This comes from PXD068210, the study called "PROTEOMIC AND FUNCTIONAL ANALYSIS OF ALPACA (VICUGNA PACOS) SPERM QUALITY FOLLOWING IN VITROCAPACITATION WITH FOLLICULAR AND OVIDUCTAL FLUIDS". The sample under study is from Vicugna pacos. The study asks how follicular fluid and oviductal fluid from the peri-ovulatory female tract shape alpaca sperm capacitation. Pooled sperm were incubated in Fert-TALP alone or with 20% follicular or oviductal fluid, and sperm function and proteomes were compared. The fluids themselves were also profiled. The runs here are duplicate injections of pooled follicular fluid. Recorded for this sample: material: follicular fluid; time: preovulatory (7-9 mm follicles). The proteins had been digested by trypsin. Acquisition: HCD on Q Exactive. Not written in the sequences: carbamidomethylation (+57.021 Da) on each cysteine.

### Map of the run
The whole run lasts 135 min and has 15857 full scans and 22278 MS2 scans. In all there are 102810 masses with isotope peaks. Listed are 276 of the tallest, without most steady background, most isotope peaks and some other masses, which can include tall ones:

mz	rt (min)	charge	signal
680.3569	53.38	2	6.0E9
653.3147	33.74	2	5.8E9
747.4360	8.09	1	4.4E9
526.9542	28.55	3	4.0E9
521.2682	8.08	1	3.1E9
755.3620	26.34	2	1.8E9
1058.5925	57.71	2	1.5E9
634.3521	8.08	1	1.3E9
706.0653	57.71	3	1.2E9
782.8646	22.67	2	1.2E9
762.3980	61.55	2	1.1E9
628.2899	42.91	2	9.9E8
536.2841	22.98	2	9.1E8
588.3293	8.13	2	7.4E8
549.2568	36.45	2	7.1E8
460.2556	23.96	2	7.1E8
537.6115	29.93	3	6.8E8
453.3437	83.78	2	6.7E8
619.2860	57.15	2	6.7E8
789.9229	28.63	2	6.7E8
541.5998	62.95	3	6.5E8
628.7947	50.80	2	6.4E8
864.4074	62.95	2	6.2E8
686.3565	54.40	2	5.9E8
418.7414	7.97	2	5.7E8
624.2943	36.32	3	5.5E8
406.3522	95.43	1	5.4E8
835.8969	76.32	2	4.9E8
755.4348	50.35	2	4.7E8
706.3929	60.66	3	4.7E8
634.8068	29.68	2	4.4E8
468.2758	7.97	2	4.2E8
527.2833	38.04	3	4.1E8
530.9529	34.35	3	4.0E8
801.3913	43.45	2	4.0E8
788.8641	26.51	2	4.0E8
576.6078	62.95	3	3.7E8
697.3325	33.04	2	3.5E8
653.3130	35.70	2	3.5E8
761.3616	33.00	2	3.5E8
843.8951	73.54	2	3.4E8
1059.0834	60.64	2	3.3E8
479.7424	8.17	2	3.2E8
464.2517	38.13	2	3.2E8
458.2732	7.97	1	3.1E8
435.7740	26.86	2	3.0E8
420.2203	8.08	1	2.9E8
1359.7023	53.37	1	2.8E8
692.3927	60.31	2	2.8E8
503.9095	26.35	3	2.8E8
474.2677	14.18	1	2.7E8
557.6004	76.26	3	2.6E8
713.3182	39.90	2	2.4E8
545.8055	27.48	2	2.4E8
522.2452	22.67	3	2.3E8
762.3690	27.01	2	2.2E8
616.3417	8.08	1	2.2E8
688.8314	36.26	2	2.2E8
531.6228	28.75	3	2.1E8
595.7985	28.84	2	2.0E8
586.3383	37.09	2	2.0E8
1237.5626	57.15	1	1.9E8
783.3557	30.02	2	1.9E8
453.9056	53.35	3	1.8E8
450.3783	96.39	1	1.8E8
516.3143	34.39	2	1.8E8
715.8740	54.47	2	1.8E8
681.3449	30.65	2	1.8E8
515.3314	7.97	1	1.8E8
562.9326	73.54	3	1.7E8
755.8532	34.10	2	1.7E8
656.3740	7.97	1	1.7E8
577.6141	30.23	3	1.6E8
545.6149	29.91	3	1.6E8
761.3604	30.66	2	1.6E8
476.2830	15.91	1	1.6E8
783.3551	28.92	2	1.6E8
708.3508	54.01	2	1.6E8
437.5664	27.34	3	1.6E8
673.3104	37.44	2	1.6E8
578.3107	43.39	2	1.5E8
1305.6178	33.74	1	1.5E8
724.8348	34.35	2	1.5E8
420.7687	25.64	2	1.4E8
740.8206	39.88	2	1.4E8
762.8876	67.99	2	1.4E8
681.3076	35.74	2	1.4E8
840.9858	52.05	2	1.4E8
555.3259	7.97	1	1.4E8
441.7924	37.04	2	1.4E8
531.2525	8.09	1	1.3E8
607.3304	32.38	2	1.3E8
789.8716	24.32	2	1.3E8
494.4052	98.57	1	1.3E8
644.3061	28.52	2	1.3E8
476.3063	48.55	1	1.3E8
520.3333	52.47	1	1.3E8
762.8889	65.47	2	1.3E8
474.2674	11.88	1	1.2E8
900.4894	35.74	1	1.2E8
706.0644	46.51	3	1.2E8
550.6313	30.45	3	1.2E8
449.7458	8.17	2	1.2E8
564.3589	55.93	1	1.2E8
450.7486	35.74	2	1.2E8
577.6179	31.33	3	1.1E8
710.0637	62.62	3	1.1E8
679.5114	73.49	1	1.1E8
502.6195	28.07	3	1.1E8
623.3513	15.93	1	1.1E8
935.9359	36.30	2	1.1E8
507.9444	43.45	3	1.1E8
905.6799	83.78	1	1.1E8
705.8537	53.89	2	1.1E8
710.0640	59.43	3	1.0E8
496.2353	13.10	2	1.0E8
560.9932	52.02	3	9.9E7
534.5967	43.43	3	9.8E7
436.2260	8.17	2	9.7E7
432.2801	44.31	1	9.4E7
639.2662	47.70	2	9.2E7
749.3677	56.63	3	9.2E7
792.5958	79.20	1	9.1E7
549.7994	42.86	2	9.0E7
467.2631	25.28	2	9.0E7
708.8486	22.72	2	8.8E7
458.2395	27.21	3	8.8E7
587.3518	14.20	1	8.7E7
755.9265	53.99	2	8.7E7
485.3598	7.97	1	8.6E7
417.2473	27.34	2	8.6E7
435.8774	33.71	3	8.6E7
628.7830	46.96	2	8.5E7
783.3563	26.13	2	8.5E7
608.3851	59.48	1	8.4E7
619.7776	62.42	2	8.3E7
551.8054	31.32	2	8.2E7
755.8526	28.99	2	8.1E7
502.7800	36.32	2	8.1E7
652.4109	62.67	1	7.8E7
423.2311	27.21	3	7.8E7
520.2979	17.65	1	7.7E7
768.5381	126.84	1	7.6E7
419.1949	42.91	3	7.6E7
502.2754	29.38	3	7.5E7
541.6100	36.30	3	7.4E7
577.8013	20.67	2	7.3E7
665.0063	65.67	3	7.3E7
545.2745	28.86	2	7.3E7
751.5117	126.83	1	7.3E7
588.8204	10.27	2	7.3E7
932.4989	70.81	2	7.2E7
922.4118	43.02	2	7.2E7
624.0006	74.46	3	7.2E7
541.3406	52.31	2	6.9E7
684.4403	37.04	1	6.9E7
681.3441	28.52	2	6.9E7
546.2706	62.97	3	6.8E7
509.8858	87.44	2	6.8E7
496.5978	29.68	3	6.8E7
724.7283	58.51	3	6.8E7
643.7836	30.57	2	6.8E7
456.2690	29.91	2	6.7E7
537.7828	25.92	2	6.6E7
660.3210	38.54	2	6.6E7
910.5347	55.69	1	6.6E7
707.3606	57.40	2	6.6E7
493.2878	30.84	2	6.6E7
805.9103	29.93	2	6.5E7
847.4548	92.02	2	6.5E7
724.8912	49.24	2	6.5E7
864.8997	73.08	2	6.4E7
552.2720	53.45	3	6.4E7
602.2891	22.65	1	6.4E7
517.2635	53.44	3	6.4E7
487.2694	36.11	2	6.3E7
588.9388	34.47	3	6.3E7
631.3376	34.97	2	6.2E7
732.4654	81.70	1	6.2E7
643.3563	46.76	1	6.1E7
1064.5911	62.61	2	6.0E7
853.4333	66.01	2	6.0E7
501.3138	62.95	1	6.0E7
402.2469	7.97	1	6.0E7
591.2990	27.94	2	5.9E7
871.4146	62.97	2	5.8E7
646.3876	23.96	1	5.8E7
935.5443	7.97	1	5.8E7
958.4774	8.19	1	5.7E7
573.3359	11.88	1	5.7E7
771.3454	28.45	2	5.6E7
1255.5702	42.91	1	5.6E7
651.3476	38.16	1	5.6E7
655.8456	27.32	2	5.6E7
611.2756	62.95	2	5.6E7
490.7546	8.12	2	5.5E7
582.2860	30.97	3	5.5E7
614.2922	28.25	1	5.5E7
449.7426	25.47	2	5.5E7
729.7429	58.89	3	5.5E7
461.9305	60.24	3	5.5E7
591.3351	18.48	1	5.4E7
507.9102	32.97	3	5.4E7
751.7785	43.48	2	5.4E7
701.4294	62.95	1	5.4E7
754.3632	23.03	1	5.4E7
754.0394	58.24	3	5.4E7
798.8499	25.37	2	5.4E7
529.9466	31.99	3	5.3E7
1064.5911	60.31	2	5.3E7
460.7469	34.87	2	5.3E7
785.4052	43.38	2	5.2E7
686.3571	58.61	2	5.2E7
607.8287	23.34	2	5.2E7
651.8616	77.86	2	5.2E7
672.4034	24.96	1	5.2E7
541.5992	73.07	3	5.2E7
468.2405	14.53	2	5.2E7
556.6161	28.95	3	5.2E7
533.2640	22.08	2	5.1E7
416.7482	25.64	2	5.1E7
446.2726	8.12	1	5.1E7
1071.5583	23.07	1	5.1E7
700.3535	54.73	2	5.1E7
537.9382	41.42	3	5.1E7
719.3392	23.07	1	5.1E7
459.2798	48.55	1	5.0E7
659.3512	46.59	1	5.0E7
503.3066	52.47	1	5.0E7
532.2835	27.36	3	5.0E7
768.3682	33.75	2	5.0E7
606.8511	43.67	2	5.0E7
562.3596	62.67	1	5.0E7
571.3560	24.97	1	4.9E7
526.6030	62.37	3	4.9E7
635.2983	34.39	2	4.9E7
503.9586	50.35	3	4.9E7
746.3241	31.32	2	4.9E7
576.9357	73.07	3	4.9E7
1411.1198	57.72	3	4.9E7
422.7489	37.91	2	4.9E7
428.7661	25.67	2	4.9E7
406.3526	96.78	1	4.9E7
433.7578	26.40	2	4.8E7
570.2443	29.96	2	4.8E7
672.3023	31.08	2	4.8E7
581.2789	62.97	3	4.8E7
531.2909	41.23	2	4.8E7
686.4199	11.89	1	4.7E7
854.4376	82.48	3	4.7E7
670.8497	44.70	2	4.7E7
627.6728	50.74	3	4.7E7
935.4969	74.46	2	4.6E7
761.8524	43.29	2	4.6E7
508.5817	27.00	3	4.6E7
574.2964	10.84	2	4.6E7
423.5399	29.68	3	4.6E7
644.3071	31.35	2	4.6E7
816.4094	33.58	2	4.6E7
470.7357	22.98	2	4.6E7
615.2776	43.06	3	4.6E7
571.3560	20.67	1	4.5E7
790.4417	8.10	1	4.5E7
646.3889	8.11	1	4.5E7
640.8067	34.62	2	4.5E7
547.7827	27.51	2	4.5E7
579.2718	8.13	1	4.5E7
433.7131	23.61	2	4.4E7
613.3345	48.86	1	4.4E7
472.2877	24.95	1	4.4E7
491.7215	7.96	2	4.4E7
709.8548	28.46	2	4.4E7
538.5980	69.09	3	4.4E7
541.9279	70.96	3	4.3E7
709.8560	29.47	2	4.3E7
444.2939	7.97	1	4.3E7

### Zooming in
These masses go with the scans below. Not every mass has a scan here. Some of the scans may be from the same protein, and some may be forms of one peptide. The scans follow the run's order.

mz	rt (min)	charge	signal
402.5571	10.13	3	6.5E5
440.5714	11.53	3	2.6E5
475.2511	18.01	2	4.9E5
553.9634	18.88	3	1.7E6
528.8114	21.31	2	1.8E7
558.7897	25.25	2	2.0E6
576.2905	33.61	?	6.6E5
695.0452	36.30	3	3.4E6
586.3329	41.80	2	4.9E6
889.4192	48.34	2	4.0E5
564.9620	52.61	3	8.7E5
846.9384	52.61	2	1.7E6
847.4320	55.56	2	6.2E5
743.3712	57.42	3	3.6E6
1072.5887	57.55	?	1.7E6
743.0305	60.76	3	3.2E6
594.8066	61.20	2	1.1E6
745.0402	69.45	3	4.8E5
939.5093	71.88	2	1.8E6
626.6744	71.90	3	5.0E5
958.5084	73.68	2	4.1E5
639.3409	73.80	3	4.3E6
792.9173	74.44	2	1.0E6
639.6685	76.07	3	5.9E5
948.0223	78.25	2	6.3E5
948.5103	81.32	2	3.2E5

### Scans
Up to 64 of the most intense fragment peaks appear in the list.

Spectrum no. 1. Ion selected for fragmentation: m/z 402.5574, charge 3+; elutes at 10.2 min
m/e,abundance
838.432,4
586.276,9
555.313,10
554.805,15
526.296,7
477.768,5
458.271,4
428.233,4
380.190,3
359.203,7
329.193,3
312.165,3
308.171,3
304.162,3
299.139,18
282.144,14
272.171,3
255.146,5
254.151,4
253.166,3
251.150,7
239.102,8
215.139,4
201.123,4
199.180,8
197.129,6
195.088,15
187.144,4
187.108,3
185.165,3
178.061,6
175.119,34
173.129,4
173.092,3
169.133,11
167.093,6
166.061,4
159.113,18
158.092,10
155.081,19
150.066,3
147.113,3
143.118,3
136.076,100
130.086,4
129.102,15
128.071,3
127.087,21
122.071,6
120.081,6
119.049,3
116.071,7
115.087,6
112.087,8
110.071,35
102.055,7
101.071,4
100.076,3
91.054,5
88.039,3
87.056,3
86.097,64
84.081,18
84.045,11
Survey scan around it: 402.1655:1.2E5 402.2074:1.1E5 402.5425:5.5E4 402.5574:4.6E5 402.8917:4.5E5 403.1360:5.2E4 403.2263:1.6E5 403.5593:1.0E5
Ions assigned: y1 +R at 175.119, y3 +PG at 329.193, y5 +PC at 586.276, y7^2 +IR at 428.233, y8^2 +V at 477.768, y9^2 +P at 526.296, y10^2 +G at 554.805, b2 +PG at 155.081, y1-NH3 at 158.092, y3-NH3 at 312.165, y7-NH3 at 838.432, a2 at 127.087, internal GPV at 254.151, immonium L/I at 86.097, immonium R-NH3 at 112.087
Top candidate: PGPVIRPCPGR
Match confidence: probable, 95%
Protein: Alpha-2-HS-glycoprotein (AHSG, A0A6I9I3Q7)

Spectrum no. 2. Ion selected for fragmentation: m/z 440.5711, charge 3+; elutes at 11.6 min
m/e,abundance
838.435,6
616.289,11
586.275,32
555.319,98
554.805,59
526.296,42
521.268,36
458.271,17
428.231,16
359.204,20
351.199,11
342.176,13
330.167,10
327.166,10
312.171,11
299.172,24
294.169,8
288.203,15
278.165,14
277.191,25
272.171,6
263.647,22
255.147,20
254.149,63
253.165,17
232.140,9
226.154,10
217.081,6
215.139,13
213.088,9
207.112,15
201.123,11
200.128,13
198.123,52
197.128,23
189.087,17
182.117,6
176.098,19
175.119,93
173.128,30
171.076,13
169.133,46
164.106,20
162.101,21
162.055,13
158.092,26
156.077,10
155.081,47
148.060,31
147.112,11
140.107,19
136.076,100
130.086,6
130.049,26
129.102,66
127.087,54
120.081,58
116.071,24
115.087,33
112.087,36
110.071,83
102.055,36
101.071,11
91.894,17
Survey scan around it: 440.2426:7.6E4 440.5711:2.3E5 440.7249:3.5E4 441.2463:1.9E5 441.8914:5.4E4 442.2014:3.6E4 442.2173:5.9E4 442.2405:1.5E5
Compared with scan 1, the neutral mass is about 114.04 Da heavier. Recurring here: scan 1's y1, y5, y7^2, y9^2 and y10^2.
Ions assigned: y1 +R at 175.119, y2 +G at 232.140, y5 +PCP at 586.275, y7^2 +IR at 428.231, y9^2 +PV at 526.296, y10^2 +G at 554.805, y1-NH3 at 158.092, y7-NH3 at 838.435, b8-NH3^2 at 359.204, immonium R-NH3 at 112.087
Top candidate: GGPGPVIRPCPGR
Match confidence: confident, 99%
Protein: Alpha-2-HS-glycoprotein (AHSG, A0A6I9I3Q7)

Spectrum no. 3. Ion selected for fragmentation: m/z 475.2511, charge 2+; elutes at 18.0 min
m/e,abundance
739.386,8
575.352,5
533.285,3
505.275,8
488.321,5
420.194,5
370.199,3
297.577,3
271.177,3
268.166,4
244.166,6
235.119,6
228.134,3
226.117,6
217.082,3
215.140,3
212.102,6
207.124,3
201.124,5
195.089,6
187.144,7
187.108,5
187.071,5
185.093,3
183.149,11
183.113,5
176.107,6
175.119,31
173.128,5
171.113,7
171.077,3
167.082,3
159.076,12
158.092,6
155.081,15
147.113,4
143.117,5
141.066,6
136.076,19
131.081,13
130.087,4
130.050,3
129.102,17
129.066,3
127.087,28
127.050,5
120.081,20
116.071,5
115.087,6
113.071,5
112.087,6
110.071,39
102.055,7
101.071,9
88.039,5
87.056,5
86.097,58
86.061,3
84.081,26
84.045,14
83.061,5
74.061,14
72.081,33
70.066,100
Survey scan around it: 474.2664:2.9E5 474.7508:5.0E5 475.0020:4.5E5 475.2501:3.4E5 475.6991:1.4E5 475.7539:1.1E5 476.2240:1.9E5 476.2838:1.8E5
Ions assigned: y1 +R at 175.119, y4 +TVL at 488.321, y5 +S at 575.352, y1-NH3 at 158.092, y2-NH3 at 271.177, immonium V at 72.081, immonium T at 74.061, immonium L/I at 86.097, immonium D at 88.039, immonium R-NH3 at 112.087
Top candidate: GDTTSTVLR
Match confidence: probable, 90%
Protein: Collagen alpha-1(XII) chain isoform X1 (COL12A1, A0ABM5DL31)

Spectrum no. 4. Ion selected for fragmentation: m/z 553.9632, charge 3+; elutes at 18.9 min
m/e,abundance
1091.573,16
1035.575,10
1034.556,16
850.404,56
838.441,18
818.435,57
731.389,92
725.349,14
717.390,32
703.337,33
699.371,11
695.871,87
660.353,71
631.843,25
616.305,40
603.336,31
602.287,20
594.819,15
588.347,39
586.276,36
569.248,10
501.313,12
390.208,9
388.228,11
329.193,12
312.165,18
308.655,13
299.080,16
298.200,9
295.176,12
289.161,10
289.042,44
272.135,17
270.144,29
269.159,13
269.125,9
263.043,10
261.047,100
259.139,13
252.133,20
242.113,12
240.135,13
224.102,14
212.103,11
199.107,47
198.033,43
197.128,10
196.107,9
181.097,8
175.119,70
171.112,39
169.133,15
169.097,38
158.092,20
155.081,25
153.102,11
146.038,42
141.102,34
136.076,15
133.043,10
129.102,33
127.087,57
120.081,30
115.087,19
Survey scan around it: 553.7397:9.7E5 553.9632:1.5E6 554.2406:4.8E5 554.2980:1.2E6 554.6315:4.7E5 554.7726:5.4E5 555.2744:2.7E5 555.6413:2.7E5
Against scan 1, this peptide measures about 454.22 Da heavier. Shared peaks include scan 1's y1, y3 and y5.
Ions assigned: y1 +R at 175.119, y3 +PG at 329.193, y5 +PC at 586.276, y11^2 at 603.336, y12^2 +G at 631.843, y13^2 +G at 660.353, y14^2 +A at 695.871, y15^2 +A at 731.389, b2 +TP at 199.107, b3 +A at 270.144, y1-NH3 at 158.092, y3-NH3 at 312.165, y5-NH3 at 569.248, y6-NH3 at 725.349, y7-NH3 at 838.441, y9-NH3 at 1034.556, y10-NH3 at 1091.573, y11-NH3^2 at 594.819, b2-H2O at 181.097, b3-H2O at 252.133, a2 at 171.112, internal GP-CO at 127.087, internal PA-CO at 141.102, internal GP at 155.081, internal PA at 169.097, internal PV-CO at 169.133, internal PV at 197.128, internal GGP at 212.103, internal PAA at 240.135, internal GGPG at 269.125, immonium C(cam) at 133.043
Top candidate: TPAAGGPGPVIRPCPGR
Match confidence: confident, 99%
Protein: Alpha-2-HS-glycoprotein (AHSG, A0A6I9I3Q7)

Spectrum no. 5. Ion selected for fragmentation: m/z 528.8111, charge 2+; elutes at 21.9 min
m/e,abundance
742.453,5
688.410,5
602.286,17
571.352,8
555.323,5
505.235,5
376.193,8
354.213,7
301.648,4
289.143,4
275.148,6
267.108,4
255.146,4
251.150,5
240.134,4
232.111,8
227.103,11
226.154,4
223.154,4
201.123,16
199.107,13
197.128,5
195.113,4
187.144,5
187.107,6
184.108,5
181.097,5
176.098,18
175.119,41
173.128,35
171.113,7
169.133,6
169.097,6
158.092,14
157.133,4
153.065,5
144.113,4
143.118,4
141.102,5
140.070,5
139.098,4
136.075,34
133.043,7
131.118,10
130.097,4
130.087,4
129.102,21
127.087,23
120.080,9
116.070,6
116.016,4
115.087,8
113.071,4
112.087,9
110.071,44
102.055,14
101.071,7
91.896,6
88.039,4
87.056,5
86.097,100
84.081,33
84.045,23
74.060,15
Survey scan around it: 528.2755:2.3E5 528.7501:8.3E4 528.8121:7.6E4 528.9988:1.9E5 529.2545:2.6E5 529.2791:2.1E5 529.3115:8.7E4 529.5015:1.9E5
Ions assigned: none
Top candidate: no reliable match

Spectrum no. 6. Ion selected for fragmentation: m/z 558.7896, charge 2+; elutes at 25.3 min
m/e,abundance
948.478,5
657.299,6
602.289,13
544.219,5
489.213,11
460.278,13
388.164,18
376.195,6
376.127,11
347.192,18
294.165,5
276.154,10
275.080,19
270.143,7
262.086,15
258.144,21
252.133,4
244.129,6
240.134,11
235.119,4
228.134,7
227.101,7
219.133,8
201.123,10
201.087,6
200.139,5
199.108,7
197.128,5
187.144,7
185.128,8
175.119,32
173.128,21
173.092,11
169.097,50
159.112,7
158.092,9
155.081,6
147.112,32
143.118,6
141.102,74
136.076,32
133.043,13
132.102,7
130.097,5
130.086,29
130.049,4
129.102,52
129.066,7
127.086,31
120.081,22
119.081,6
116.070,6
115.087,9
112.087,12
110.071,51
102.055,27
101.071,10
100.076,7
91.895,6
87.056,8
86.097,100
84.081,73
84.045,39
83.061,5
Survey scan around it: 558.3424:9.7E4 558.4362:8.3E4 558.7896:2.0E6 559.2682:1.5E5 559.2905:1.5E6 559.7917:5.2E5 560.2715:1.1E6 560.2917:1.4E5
Ions assigned: y1 +K at 147.112, y2 +E at 276.154, y3 +A at 347.192, y4 +L at 460.278, y8 at 948.478, b2 +PA at 169.097, b3 +T at 270.143, b5 +CN at 544.219, b6 +L at 657.299, y1-H2O at 129.102, y1-NH3 at 130.086, y2-H2O at 258.144, b3-H2O at 252.133, a2 at 141.102, internal TCN at 376.127, internal CNL at 388.164, internal TCNL at 489.213, immonium E-H2O at 84.045, immonium K-NH3 at 84.081, immonium L/I at 86.097, immonium N at 87.056, immonium E at 102.055, immonium C(cam) at 133.043
Top candidate: PATCNLLAEK
Match confidence: confident, 99%
Protein: Alpha-2-HS-glycoprotein (AHSG, A0A6I9I3Q7)

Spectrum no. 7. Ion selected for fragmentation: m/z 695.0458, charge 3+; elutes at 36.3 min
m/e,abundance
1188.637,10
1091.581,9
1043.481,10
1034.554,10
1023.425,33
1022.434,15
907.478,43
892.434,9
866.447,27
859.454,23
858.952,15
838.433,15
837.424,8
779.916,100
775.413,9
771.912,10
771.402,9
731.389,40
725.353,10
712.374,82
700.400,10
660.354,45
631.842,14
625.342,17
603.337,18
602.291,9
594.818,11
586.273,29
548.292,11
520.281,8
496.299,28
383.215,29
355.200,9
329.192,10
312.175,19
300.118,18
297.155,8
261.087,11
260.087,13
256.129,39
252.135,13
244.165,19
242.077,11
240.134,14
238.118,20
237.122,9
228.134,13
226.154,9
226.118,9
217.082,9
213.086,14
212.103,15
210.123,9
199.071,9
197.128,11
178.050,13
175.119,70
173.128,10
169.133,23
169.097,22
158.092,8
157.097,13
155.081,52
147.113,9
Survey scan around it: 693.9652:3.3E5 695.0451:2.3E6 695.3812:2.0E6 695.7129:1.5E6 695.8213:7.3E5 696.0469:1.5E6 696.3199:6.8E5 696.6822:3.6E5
Against scan 4, the neutral mass is about 423.25 Da heavier. The peaks in common include that scan's y1, y3, y5, y11^2, y12^2, y13^2 and y15^2. Moved by the same mass, divided by the ion's charge: scan 4's y14^2 to 907.478 (y19^2 here).
Ions assigned: y1 +R at 175.119, y3 +PG at 329.192, y5 +PC at 586.273, y11^2 at 603.337, y12^2 +G at 631.842, y13^2 +G at 660.354, y15^2 +AA at 731.389, y16^2 +P at 779.916, y18^2 +GT at 858.952, y19^2 +P at 907.478, b2 +GV at 157.097, y1-NH3 at 158.092, y6-NH3 at 725.353, y7-NH3 at 838.433, y9-NH3 at 1034.554, y10-NH3 at 1091.581, y11-NH3 at 1188.637, y11-NH3^2 at 594.818, y16-NH3^2 at 771.402, internal GGP at 212.103, internal PGT-H2O at 238.118, internal PAA at 240.134, internal PGP at 252.135, internal PGT at 256.129, internal PAAG at 297.155, y18^2 13C at 859.454
Top candidate: GVLPGTPAAGGPGPVIRPCPGR
Match confidence: confident, 99%
Protein: Alpha-2-HS-glycoprotein (AHSG, A0A6I9I3Q7)

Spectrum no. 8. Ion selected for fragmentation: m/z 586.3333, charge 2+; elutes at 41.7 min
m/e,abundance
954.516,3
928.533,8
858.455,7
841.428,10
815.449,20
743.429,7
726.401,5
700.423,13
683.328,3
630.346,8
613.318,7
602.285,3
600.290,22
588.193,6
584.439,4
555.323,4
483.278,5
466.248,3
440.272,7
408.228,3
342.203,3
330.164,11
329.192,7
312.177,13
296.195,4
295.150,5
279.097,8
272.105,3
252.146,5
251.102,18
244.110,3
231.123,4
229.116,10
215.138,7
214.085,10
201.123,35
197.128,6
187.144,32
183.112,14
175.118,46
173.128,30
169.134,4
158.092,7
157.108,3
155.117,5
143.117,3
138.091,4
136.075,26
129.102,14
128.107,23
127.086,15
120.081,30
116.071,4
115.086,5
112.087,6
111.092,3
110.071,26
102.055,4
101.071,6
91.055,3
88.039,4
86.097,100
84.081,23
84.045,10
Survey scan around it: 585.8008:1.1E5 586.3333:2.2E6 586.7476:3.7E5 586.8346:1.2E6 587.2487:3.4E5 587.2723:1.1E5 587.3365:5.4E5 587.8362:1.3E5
Ions assigned: y1 +R at 175.118, y2 +H at 312.177, y3 +K[Carbamyl] at 483.278, y4 +F at 630.346, y5 +L at 743.429, y6 +D at 858.455, b2 +VT at 201.123, y1-H2O at 157.108, y1-NH3 at 158.092, y2-NH3 at 295.150, y3-NH3 at 466.248, y4-NH3 at 613.318, y5-NH3 at 726.401, y6-NH3 at 841.428, y7-NH3 at 954.516, b2-H2O at 183.112, b3-H2O at 296.195, a2 at 173.128, internal TI-CO at 187.144, internal TI-H2O at 197.128, internal TI at 215.138, internal ID at 229.116, internal TID at 330.164, internal IDL at 342.203, immonium L/I at 86.097, immonium D at 88.039, immonium H at 110.071, immonium R-NH3 at 112.087, immonium F at 120.081
Top candidate: VTIDLFK[Carbamyl]HR
Match confidence: probable, 90%
Protein: Heparin cofactor 2 (SERPIND1, A0A6J0B1D2)

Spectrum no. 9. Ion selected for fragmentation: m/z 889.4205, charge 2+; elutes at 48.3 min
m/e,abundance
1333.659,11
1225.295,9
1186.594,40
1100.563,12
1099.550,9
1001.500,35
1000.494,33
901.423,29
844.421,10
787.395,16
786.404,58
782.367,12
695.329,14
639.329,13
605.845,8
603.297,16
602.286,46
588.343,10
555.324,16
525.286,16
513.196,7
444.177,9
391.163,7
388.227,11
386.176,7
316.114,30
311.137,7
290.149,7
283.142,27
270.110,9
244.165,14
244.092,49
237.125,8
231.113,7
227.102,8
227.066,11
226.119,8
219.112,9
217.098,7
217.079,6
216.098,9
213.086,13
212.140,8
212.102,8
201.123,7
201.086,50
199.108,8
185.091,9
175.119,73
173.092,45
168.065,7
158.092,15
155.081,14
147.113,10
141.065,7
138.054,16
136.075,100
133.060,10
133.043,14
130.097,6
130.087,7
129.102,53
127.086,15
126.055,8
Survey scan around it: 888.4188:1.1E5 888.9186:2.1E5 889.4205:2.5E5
Ions assigned: y1 +R at 175.119, y3 +NV at 388.227, y4 +H at 525.286, y5 +N at 639.329, y6 +F at 786.404, y7 +D at 901.423, y8 +V at 1000.494, y9 +V at 1099.550, y10 +S at 1186.594, y11 +F at 1333.659, b2 +AE at 201.086, b3 +D at 316.114, b4 +Q at 444.177, y1-NH3 at 158.092, a2 at 173.092, y8 13C at 1001.500, y9 13C at 1100.563
Top candidate: AEDQFSVVDFNHNVR via the M+1 peak
Match confidence: confident, 99%
Protein: Inter-alpha-trypsin inhibitor heavy chain H2 (ITIH2, A0A6I9IIY0)

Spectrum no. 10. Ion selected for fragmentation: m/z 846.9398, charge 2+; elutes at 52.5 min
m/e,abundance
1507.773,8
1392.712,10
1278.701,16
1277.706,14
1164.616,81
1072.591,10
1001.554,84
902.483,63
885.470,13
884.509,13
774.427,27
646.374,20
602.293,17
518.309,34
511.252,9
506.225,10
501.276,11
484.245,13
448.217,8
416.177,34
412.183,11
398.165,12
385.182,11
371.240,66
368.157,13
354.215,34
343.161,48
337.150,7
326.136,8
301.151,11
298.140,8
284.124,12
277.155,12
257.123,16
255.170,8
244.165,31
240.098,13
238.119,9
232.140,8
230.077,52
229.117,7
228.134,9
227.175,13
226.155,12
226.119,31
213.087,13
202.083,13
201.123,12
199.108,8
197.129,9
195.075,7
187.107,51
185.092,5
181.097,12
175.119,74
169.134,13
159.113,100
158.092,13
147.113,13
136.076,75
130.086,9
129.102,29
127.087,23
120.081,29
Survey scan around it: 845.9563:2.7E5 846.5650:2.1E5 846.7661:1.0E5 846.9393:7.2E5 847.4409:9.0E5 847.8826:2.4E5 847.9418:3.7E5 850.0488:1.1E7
Ions assigned: y1 +R at 175.119, y3 +PV at 371.240, y4 +F at 518.309, y5 +Q at 646.374, y6 +Q at 774.427, y7 +Q at 902.483, y8 +V at 1001.554, y8^2 at 501.276, y9 +Y at 1164.616, y10 +L at 1277.706, b2 +SV at 187.107, b3 +N at 301.151, b4 +D at 416.177, y1-NH3 at 158.092, y3-NH3 at 354.215, b3-NH3 at 284.124, b4-H2O at 398.165, b5-H2O at 511.252, a2 at 159.113, internal PV-CO at 169.134, internal PV at 197.129, internal DL-CO at 201.123, internal ND-CO at 202.083, internal VQ at 228.134, internal DL at 229.117, internal ND at 230.077, internal QQ at 257.123, internal LY at 277.155, internal NDL at 343.161, internal QQQ at 385.182, internal NDLY at 506.225, immonium F at 120.081, immonium Y at 136.076, y10 13C at 1278.701
Top candidate: SVNDLYVQQQFPVR
Match confidence: confident, 99%
Protein: Heparin cofactor 2 (SERPIND1, A0A6J0B1D2)

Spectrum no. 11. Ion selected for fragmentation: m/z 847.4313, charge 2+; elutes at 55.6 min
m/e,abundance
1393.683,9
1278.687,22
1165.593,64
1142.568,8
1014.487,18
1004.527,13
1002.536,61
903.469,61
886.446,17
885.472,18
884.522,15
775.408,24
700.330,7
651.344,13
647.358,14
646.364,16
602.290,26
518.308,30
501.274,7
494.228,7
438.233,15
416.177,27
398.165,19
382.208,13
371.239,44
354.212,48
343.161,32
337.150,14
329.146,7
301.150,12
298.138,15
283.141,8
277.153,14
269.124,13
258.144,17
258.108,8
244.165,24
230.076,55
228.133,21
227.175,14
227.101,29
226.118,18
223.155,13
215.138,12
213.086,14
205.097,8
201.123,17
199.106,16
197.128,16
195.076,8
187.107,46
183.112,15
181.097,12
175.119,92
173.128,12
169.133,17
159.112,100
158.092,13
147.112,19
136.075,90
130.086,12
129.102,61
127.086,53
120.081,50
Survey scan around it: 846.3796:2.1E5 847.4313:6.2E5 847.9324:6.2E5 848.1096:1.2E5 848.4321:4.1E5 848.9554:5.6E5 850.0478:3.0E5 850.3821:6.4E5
Against scan 10, this peptide measures about 0.98 Da heavier. Shared peaks include scan 10's b2, b3, b4, y1, y3, y4 and y5. Shifted by that mass: scan 10's y6 to 775.408, y7 to 903.469, y8 to 1002.536, y9 to 1165.593, y10 to 1278.687.
Ions assigned: y1 +R at 175.119, y3 +PV at 371.239, y4 +F at 518.308, y5 +Q at 646.364, y6 +Q[Deamidated] at 775.408, y7 +Q at 903.469, y8 +V at 1002.536, y9 +Y at 1165.593, y10 +L at 1278.687, b2 +SV at 187.107, b3 +N at 301.150, b4 +D at 416.177, y1-NH3 at 158.092, y3-NH3 at 354.212, y7-NH3 at 886.446, b3-H2O at 283.141, b4-H2O at 398.165, a2 at 159.112, internal PV-CO at 169.133, internal PV at 197.128, internal VQ at 228.133, internal ND at 230.076, internal QQ[Deamidated] at 258.108, internal LY at 277.153, internal VND at 329.146, internal NDL at 343.161, immonium F at 120.081, immonium Y at 136.075
Top candidate: SVNDLYVQQ[Deamidated]QFPVR
Match confidence: likely, 75%
Close rivals: SVNDLYVQQQ[Deamidated]FPVR - unlikely, 25%
Same sequence; the site is what is uncertain.
Protein: Heparin cofactor 2 (SERPIND1, A0A6J0B1D2)

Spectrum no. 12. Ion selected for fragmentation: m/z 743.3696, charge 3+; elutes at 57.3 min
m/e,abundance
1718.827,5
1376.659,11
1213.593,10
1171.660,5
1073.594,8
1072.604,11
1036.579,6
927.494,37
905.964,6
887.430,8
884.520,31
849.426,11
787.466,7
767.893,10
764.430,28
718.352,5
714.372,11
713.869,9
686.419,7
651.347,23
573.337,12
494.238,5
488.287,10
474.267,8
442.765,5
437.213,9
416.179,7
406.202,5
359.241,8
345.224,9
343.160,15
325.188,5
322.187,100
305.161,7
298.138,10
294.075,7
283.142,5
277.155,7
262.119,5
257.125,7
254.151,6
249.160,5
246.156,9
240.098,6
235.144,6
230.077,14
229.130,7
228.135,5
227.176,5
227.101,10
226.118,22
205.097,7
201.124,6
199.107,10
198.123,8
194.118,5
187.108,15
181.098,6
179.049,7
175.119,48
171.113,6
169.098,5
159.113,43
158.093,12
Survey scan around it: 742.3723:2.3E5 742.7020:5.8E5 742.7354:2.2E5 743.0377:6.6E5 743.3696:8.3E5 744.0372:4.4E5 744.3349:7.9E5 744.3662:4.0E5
Ions assigned: y1 +R at 175.119, y2 +F at 322.187, y3 +D at 437.213, y11^2 at 718.352, y12^2 +V at 767.893, y13^2 +Y at 849.426, y14^2 +L at 905.964, b2 +SV at 187.108, b4 +ND at 416.179, y1-NH3 at 158.093, y2-NH3 at 305.161, y7-NH3 at 887.430, b2-H2O at 169.098, b3-H2O at 283.142, a2 at 159.113, internal NDL at 343.160
Top candidate: SVNDLYVQQQFPVRDDFR via the M+2 peak
Match confidence: probable, 90%
Protein: Heparin cofactor 2 (SERPIND1, A0A6J0B1D2)

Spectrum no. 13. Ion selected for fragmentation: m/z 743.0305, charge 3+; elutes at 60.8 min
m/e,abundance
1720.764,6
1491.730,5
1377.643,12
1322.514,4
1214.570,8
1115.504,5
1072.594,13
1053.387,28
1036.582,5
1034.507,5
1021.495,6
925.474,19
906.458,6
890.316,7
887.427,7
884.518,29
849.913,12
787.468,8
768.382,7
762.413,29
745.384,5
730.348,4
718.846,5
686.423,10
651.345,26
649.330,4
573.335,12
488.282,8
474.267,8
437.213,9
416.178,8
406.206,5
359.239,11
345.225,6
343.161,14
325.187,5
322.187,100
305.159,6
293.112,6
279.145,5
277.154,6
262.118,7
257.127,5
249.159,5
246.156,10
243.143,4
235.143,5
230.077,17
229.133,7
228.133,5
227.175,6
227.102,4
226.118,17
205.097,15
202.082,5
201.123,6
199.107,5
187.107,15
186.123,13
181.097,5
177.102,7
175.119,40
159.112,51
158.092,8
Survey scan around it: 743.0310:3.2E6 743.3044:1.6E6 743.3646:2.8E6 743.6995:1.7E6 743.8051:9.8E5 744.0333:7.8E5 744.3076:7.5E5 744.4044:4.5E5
Ions assigned: y1 +R at 175.119, y2 +F at 322.187, y3 +D at 437.213, y11^2 at 718.846, y12^2 +V at 768.382, y13^2 +Y at 849.913, y14^2 +L at 906.458, b2 +SV at 187.107, b4 +ND at 416.178, y1-NH3 at 158.092, y2-NH3 at 305.159, y7-NH3 at 887.427, y8-NH3 at 1034.507, a2 at 159.112, internal NDL at 343.161, internal PVRDDF at 730.348
Top candidate: SVNDLYVQQQ[Deamidated]FPVRDDFR
Match confidence: unlikely, 30%
Close rivals: SVNDLYVQ[Deamidated]QQFPVRDDFR - unlikely, 30%; SVNDLYVQQ[Deamidated]QFPVRDDFR - unlikely, 30%
Same sequence; the site is what is uncertain.
Protein: Heparin cofactor 2 (SERPIND1, A0A6J0B1D2)

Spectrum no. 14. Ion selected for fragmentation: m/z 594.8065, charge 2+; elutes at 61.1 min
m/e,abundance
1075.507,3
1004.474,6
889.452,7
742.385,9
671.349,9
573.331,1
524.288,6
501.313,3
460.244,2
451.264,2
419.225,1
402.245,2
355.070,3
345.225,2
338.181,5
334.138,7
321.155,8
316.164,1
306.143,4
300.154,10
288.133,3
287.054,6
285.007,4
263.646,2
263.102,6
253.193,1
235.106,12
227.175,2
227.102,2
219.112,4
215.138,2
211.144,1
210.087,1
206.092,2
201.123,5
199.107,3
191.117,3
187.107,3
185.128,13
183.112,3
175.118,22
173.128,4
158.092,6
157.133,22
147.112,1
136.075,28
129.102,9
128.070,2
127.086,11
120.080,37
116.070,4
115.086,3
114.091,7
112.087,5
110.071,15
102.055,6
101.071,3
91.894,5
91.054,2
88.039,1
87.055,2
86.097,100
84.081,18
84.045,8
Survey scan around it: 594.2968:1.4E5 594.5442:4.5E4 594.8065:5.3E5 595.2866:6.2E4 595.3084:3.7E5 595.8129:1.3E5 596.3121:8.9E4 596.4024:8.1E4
Ions assigned: y1 +R at 175.118, y2 +Y at 338.181, y5 +FSV at 671.349, y6 +A at 742.385, y7 +F at 889.452, y8 +D at 1004.474, y9 +A at 1075.507, b2 +LA at 185.128, b3 +D at 300.154, y1-NH3 at 158.092, y2-NH3 at 321.155, a2 at 157.133, internal SV at 187.107, internal FA-CO at 191.117, internal FA at 219.112, internal FS at 235.106, internal DF at 263.102, internal AFS-H2O at 288.133, internal AFS at 306.143, internal ADF at 334.138, immonium L/I at 86.097, immonium D at 88.039, immonium R-NH3 at 112.087, immonium F at 120.080, immonium Y at 136.075
Top candidate: LADFAFSVYR
Match confidence: confident, 99%
Protein: Alpha-1-antitrypsin isoform X1 (SERPINA1, A0ABM5DFR8)

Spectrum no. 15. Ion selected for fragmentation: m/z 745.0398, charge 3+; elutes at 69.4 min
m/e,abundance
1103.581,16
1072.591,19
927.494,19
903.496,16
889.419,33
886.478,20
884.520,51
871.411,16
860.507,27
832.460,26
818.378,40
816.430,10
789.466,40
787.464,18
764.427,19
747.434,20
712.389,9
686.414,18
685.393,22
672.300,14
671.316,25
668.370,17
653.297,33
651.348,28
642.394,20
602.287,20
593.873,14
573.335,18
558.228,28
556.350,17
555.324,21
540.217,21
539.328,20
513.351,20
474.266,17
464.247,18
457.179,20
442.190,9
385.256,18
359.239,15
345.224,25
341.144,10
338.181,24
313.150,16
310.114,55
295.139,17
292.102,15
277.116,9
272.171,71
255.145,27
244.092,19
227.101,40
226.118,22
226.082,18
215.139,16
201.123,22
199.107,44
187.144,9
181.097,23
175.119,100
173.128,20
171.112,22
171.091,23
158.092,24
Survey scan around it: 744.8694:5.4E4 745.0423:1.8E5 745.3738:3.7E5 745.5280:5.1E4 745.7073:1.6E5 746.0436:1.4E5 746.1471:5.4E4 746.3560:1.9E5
Ions assigned: y1 +R at 175.119, y2 +P at 272.171, y3 +L at 385.256, y4 +K[Carbamyl] at 556.350, y5 +E at 685.393, y6 +F at 832.460, y7 +A at 903.496, b3 +DGH at 310.114, b4 +F at 457.179, b5 +T at 558.228, b6 +L at 671.316, b7 +F at 818.378, b8 +A at 889.419, y1-NH3 at 158.092, y2-NH3 at 255.145, y4-NH3 at 539.328, y5-NH3 at 668.370, y7-NH3 at 886.478, b3-H2O at 292.102, b5-H2O at 540.217, b6-H2O at 653.297, b8-H2O at 871.411, internal PT-CO at 171.112, internal PT-H2O at 181.097, internal TL-CO at 187.144, internal PT at 199.107, internal TL at 215.139, internal NE-H2O at 226.082, internal NE at 244.092, internal FE at 277.116, internal PTN-H2O at 295.139, internal PTN at 313.150, internal PTNE at 442.190
Top candidate: DGHFTLFAPTNEAFEK[Carbamyl]LPR
Match confidence: probable, 90%
Protein: Periostin (POSTN, A0A6I9IEU4)

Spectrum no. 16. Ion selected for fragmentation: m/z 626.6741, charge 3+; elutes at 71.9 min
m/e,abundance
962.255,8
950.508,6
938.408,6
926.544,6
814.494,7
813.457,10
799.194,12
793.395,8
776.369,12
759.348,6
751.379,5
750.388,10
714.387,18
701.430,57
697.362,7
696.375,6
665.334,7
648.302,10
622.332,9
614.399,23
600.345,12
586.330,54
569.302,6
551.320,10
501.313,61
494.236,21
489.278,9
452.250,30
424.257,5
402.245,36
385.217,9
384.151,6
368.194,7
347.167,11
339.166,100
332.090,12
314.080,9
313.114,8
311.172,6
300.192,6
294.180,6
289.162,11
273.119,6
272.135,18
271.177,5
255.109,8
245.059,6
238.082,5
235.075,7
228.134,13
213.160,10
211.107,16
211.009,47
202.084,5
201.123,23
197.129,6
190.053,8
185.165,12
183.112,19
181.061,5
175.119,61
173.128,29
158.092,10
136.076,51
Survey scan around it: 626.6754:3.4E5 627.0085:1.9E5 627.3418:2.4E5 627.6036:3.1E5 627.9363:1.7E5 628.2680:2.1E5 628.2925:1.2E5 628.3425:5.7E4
Ions assigned: y1 +R at 175.119, y5 at 489.278, y6 +P at 586.330, y7 +Q at 714.387, y8 +V at 813.457, y9 +L at 926.544, b2 +[Gln->pyro-Glu]-QV at 211.107, b3 +Q at 339.166, b4 +L at 452.250, b5 +V at 551.320, y1-NH3 at 158.092, y2-NH3 at 271.177, y6-NH3 at 569.302, y7-H2O at 696.375, y7-NH3 at 697.362, a2 at 183.112, a3 at 311.172, a4 at 424.257, internal GGS at 202.084, internal GGL at 228.134, internal TGGG at 273.119
Top candidate: [Gln->pyro-Glu]-QVQLVETGGGLVQPGGSLR
Match confidence: confident, 99%
Protein: a variant or close relative of Ig-like domain-containing protein (LOC116278390, A0ABM5DGI9)

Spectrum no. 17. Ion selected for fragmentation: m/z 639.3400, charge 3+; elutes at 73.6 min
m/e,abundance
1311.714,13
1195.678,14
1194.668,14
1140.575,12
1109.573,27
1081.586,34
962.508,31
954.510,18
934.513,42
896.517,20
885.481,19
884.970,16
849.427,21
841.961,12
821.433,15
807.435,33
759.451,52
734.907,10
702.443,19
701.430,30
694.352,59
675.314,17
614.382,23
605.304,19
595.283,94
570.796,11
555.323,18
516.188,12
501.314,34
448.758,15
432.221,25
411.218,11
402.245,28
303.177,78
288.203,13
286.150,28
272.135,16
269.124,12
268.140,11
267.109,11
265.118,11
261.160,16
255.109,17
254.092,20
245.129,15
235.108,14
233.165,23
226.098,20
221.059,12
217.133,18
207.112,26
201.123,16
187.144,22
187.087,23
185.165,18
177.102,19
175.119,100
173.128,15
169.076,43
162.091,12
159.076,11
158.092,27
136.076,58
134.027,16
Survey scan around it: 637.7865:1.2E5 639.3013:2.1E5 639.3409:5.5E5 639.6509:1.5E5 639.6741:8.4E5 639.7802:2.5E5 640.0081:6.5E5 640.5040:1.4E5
Ions assigned: y1 +R at 175.119, y2 +Q at 303.177, y3 +E at 432.221, y4 +Y at 595.283, y5 +V at 694.352, y6 +L at 807.435, y7 +F at 954.510, y10 +PFL at 1311.714, y14^2 at 884.970, b2 +FS at 235.108, b5 +VDR at 605.304, b7 +PF at 849.427, b8 +L at 962.508, b9 +F at 1109.573, y1-NH3 at 158.092, y2-NH3 at 286.150, a2 at 207.112, a7 at 821.433, a8 at 934.513, a9 at 1081.586, internal PF-CO at 217.133, internal FL-CO at 233.165, internal PF at 245.129, internal FL at 261.160, internal DR at 272.135, immonium Y at 136.076
Top candidate: FSVDRPFLFLVYEQR
Match confidence: confident, 99%
Protein: Heparin cofactor 2 (SERPIND1, A0A6J0B1D2)

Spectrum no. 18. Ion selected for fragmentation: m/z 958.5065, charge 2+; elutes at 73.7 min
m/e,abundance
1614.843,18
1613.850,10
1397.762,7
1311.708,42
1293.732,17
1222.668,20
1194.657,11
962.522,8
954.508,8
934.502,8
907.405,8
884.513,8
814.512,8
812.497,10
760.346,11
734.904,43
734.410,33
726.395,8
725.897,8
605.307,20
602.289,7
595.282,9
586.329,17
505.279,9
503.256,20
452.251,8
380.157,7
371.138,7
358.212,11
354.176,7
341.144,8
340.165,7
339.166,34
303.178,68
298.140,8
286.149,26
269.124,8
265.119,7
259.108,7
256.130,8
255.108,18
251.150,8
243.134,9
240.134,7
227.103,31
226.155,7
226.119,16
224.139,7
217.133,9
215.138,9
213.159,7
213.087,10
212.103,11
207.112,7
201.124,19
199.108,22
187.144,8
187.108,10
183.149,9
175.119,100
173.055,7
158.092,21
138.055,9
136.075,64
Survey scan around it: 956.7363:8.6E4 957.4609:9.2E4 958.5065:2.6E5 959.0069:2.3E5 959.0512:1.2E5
Same neutral mass as scan 17, at another charge and at about the same time. Shared peaks include scan 17's b5, b8, y1, y2, y4, y7 and y10.
Ions assigned: y1 +R at 175.119, y2 +Q at 303.178, y4 +YE at 595.282, y7 +FLV at 954.508, y10 +PFL at 1311.708, y11^2 +R at 734.410, b5 at 605.307, b8 +PFL at 962.522, b10 +FL at 1222.668, b13 +VYE at 1613.850, y1-NH3 at 158.092, y2-NH3 at 286.149, y11-NH3^2 at 725.897, a2 at 207.112, internal SV at 187.108, internal LV at 213.159, internal PFL at 358.212, internal PFLF at 505.279, immonium Y at 136.075, y11-NH3^2 13C at 726.395, b13 13C at 1614.843
Top candidate: FSVDRPFLFLVYEQR
Match confidence: confident, 99%
Protein: Heparin cofactor 2 (SERPIND1, A0A6J0B1D2)

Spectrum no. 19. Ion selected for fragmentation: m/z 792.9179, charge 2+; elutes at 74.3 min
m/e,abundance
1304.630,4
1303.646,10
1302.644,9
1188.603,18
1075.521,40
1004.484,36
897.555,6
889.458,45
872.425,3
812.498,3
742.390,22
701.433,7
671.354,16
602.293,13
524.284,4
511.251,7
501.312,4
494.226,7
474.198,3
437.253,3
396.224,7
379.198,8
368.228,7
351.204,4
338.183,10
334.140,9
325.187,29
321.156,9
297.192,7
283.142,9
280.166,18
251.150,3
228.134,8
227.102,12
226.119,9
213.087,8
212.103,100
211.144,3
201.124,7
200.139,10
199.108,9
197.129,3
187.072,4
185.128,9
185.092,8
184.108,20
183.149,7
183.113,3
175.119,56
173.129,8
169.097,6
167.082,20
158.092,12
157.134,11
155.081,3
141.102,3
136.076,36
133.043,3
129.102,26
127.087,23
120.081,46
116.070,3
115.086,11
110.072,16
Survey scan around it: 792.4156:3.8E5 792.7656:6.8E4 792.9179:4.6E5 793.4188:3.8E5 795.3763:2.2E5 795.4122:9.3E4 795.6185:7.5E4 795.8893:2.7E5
Ions assigned: y1 +R at 175.119, y2 +Y at 338.183, y3 +V at 437.253, y4 +S at 524.284, y5 +F at 671.354, y6 +A at 742.390, y7 +F at 889.458, y8 +D at 1004.484, y9 +A at 1075.521, y10 +L at 1188.603, y11 +N at 1302.644, b2 +IA at 185.128, b4 +PN at 396.224, y1-NH3 at 158.092, y2-NH3 at 321.156, y7-NH3 at 872.425, b4-NH3 at 379.198, a2 at 157.134, a4 at 368.228, internal AP-CO at 141.102, internal AP at 169.097, internal PN-CO at 184.108, internal AD at 187.072, internal NL-CO at 200.139, internal PN at 212.103, internal NL at 228.134, internal APN at 283.142, internal PNL at 325.187, internal ADF at 334.140, internal PNLAD at 511.251, immonium F at 120.081, immonium Y at 136.076, y11 13C at 1303.646
Top candidate: IAPNLADFAFSVYR via the M+1 peak
Match confidence: confident, 99%
Protein: Alpha-1-antitrypsin isoform X1 (SERPINA1, A0ABM5DFR8)

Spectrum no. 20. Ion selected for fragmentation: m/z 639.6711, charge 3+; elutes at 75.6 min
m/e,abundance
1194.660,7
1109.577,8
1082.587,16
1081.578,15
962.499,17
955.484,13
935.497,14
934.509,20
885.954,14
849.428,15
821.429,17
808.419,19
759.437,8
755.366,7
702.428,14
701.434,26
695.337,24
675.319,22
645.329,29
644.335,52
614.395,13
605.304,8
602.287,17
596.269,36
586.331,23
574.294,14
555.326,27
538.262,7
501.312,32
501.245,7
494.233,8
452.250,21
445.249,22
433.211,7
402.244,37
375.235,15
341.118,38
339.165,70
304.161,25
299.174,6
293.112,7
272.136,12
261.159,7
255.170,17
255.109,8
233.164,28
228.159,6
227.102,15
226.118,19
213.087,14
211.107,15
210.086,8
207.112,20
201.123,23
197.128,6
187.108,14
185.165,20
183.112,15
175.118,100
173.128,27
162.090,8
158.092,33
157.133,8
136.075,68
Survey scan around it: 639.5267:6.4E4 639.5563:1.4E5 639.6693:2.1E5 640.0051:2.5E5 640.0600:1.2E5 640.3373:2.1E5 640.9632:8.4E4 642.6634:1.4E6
Against scan 18, this peptide measures about 0.99 Da heavier. Recurring here: that scan's b5 and y1. Shifted by that mass: that scan's y4 to 596.269, y7 to 955.484.
Ions assigned: y1 +R at 175.118, y2 +Q[Deamidated] at 304.161, y3 +E at 433.211, y4 +Y at 596.269, y5 +V at 695.337, y6 +L at 808.419, y7 +F at 955.484, b5 at 605.304, b7 +PF at 849.428, b8 +L at 962.499, b9 +F at 1109.577, y1-NH3 at 158.092, y5-H2O^2 at 339.165, a2 at 207.112, a7 at 821.429, a8 at 934.509, a9 at 1081.578, immonium Y at 136.075, a9 13C at 1082.587
Top candidate: FSVDRPFLFLVYEQ[Deamidated]R
Match confidence: confident, 99%
Protein: Heparin cofactor 2 (SERPIND1, A0A6J0B1D2)

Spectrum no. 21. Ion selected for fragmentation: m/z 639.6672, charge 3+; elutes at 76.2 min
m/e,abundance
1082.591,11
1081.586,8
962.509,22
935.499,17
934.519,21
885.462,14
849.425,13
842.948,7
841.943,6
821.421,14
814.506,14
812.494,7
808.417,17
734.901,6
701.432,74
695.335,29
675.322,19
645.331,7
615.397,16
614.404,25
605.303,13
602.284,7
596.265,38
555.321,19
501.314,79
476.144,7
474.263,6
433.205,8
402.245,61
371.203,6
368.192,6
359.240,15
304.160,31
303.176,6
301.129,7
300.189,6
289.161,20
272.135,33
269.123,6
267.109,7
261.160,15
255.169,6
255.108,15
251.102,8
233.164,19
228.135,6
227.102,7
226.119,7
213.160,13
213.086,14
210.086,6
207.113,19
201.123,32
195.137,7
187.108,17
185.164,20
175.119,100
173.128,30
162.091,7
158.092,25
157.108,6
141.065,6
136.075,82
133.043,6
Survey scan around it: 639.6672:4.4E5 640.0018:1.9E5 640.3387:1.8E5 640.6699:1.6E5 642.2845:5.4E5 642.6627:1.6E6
The same precursor as scan 20. Shared peaks include scan 20's b7, b8, y1, y2, y3, y4, y5 and y6.
Ions assigned: y1 +R at 175.119, y2 +Q[Deamidated] at 304.160, y3 +E at 433.205, y4 +Y at 596.265, y5 +V at 695.335, y6 +L at 808.417, y11^2 at 734.901, y13^2 +VD at 841.943, y14^2 +S at 885.462, b5 at 605.303, b7 +PF at 849.425, b8 +L at 962.509, y1-H2O at 157.108, y1-NH3 at 158.092, a2 at 207.113, a8 at 934.519, internal VDR at 371.203, immonium Y at 136.075
Top candidate: FSVDRPFLFLVYEQ[Deamidated]R
Match confidence: confident, 98%
Protein: Heparin cofactor 2 (SERPIND1, A0A6J0B1D2)

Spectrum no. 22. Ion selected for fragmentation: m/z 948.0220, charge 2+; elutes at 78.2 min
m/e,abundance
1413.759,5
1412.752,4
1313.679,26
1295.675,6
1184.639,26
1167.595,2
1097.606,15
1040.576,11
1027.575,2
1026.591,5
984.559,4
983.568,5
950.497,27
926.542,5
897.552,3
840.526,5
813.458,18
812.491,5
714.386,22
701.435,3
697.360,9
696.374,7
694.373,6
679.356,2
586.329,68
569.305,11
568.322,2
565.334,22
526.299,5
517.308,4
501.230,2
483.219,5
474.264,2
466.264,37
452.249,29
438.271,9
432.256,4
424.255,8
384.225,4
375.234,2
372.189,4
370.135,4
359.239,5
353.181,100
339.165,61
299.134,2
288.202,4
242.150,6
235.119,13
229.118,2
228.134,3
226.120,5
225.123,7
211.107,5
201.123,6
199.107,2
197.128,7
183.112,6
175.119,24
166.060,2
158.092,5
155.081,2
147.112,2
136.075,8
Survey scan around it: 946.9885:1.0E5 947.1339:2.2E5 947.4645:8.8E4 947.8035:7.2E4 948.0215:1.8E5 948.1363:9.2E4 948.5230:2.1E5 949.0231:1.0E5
Compared with scan 16, this peptide measures about 17.03 Da heavier. Recurring here: scan 16's y1, y6, y7, y8 and y9. Shifted by that mass: that scan's b2 to 228.134.
Ions assigned: y1 +R at 175.119, y2 +L at 288.202, y3 +S at 375.234, y4 +G at 432.256, y6 +PG at 586.329, y7 +Q at 714.386, y8 +V at 813.458, y9 +L at 926.542, y10 +G at 983.568, y11 +G at 1040.576, y12 +G at 1097.606, b2 +QV at 228.134, y1-NH3 at 158.092, y6-H2O at 568.322, y6-NH3 at 569.305, y7-H2O at 696.374, y7-NH3 at 697.360, b2-NH3 at 211.107, b3-NH3 at 339.165, b4-NH3 at 452.249, internal PG at 155.081, internal SL-H2O at 183.112, internal SL at 201.123, internal QP at 226.120, internal VE at 229.118, internal QL at 242.150, internal PGGS at 299.134, internal LVQP at 438.271
Top candidate: QVQLVETGGGLVQPGGSLR
Match confidence: confident, 99%
Protein: a variant or close relative of Ig-like domain-containing protein (LOC116278390, A0ABM5DGI9)

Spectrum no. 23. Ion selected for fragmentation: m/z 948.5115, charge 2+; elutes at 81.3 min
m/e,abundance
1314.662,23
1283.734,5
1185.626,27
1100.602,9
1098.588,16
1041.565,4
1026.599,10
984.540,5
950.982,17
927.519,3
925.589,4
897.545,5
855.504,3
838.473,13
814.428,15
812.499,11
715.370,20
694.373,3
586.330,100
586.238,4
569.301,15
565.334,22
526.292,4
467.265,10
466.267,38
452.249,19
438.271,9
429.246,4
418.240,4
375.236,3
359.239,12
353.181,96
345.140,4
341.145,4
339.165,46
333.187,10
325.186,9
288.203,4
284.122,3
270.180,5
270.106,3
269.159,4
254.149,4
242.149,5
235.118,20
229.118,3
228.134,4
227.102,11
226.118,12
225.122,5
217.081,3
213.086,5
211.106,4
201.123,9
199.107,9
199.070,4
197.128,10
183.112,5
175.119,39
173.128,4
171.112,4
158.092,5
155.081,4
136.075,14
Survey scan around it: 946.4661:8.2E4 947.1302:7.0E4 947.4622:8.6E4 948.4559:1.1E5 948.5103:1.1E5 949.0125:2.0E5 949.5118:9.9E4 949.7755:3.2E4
Compared with scan 22, this peptide measures about 0.98 Da heavier. Recurring here: that scan's b2, y1, y2, y3 and y6. Moved by the same mass: scan 22's y7 to 715.370, y9 to 927.519, y10 to 984.540, y11 to 1041.565, y12 to 1098.588.
Ions assigned: y1 +R at 175.119, y2 +L at 288.203, y3 +S at 375.236, y6 +PGG at 586.330, y7 +Q[Deamidated] at 715.370, y9 +LV at 927.519, y10 +G at 984.540, y11 +G at 1041.565, y12 +G at 1098.588, b2 +QV at 228.134, y1-NH3 at 158.092, y6-NH3 at 569.301, b2-NH3 at 211.106, b3-NH3 at 339.165, b4-NH3 at 452.249, internal GLV at 270.180, internal Q[Deamidated]PG at 284.122, internal Q[Deamidated]PGG at 341.145, internal ETGG at 345.140
Top candidate: QVQLVETGGGLVQ[Deamidated]PGGSLR
Match confidence: confident, 99%
Protein: a variant or close relative of Ig-like domain-containing protein (LOC116278390, A0ABM5DGI9)

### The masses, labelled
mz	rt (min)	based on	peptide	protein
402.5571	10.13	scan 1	PGPVIRPCPGR	AHSG
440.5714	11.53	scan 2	GGPGPVIRPCPGR	AHSG
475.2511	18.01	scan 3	GDTTSTVLR	COL12A1
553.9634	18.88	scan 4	TPAAGGPGPVIRPCPGR	AHSG
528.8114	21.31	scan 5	unknown	-
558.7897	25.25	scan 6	PATCNLLAEK	AHSG
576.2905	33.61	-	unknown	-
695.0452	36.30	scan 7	GVLPGTPAAGGPGPVIRPCPGR	AHSG
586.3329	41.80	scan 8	VTIDLFK[Carbamyl]HR	SERPIND1
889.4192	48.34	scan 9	AEDQFSVVDFNHNVR via the M+1 peak	ITIH2
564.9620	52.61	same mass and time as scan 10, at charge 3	SVNDLYVQQQFPVR	SERPIND1
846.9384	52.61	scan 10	SVNDLYVQQQFPVR	SERPIND1
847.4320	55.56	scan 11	SVNDLYVQQ[Deamidated]QFPVR (site uncertain)	SERPIND1
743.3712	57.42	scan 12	SVNDLYVQQQFPVRDDFR via the M+2 peak	SERPIND1
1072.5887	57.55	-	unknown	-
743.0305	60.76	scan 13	SVNDLYVQQQ[Deamidated]FPVRDDFR (site uncertain)	SERPIND1
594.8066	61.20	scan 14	LADFAFSVYR	SERPINA1
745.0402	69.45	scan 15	DGHFTLFAPTNEAFEK[Carbamyl]LPR	POSTN
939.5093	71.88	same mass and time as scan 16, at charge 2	[Gln->pyro-Glu]-QVQLVETGGGLVQPGGSLR	a variant or close relative of Ig-like domain-containing protein (A0ABM5DGI9)
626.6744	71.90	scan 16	[Gln->pyro-Glu]-QVQLVETGGGLVQPGGSLR	a variant or close relative of Ig-like domain-containing protein (A0ABM5DGI9)
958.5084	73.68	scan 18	FSVDRPFLFLVYEQR	SERPIND1
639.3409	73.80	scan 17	FSVDRPFLFLVYEQR	SERPIND1
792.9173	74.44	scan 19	IAPNLADFAFSVYR via the M+1 peak	SERPINA1
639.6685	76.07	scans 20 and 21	FSVDRPFLFLVYEQ[Deamidated]R	SERPIND1
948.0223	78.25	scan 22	QVQLVETGGGLVQPGGSLR	a variant or close relative of Ig-like domain-containing protein (A0ABM5DGI9)
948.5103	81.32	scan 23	QVQLVETGGGLVQ[Deamidated]PGGSLR	a variant or close relative of Ig-like domain-containing protein (A0ABM5DGI9)

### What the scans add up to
- Scans 1, 2, 4, 6 and 7: 5 peptides of Alpha-2-HS-glycoprotein (AHSG, A0A6I9I3Q7). These scans cover residues 217-226 and 333-354 of its 360 residues.
- Scans 8, 10, 11, 12, 13, 17, 18, 20 and 21: 4 peptides of Heparin cofactor 2 (SERPIND1, A0A6J0B1D2). These scans cover residues 212-229, 424-432 and 461-475 of its 491 residues.
- Scans 14 and 19: 2 peptides of Alpha-1-antitrypsin isoform X1 (SERPINA1, A0ABM5DFR8). These scans cover residues 125-138 of its 493 residues.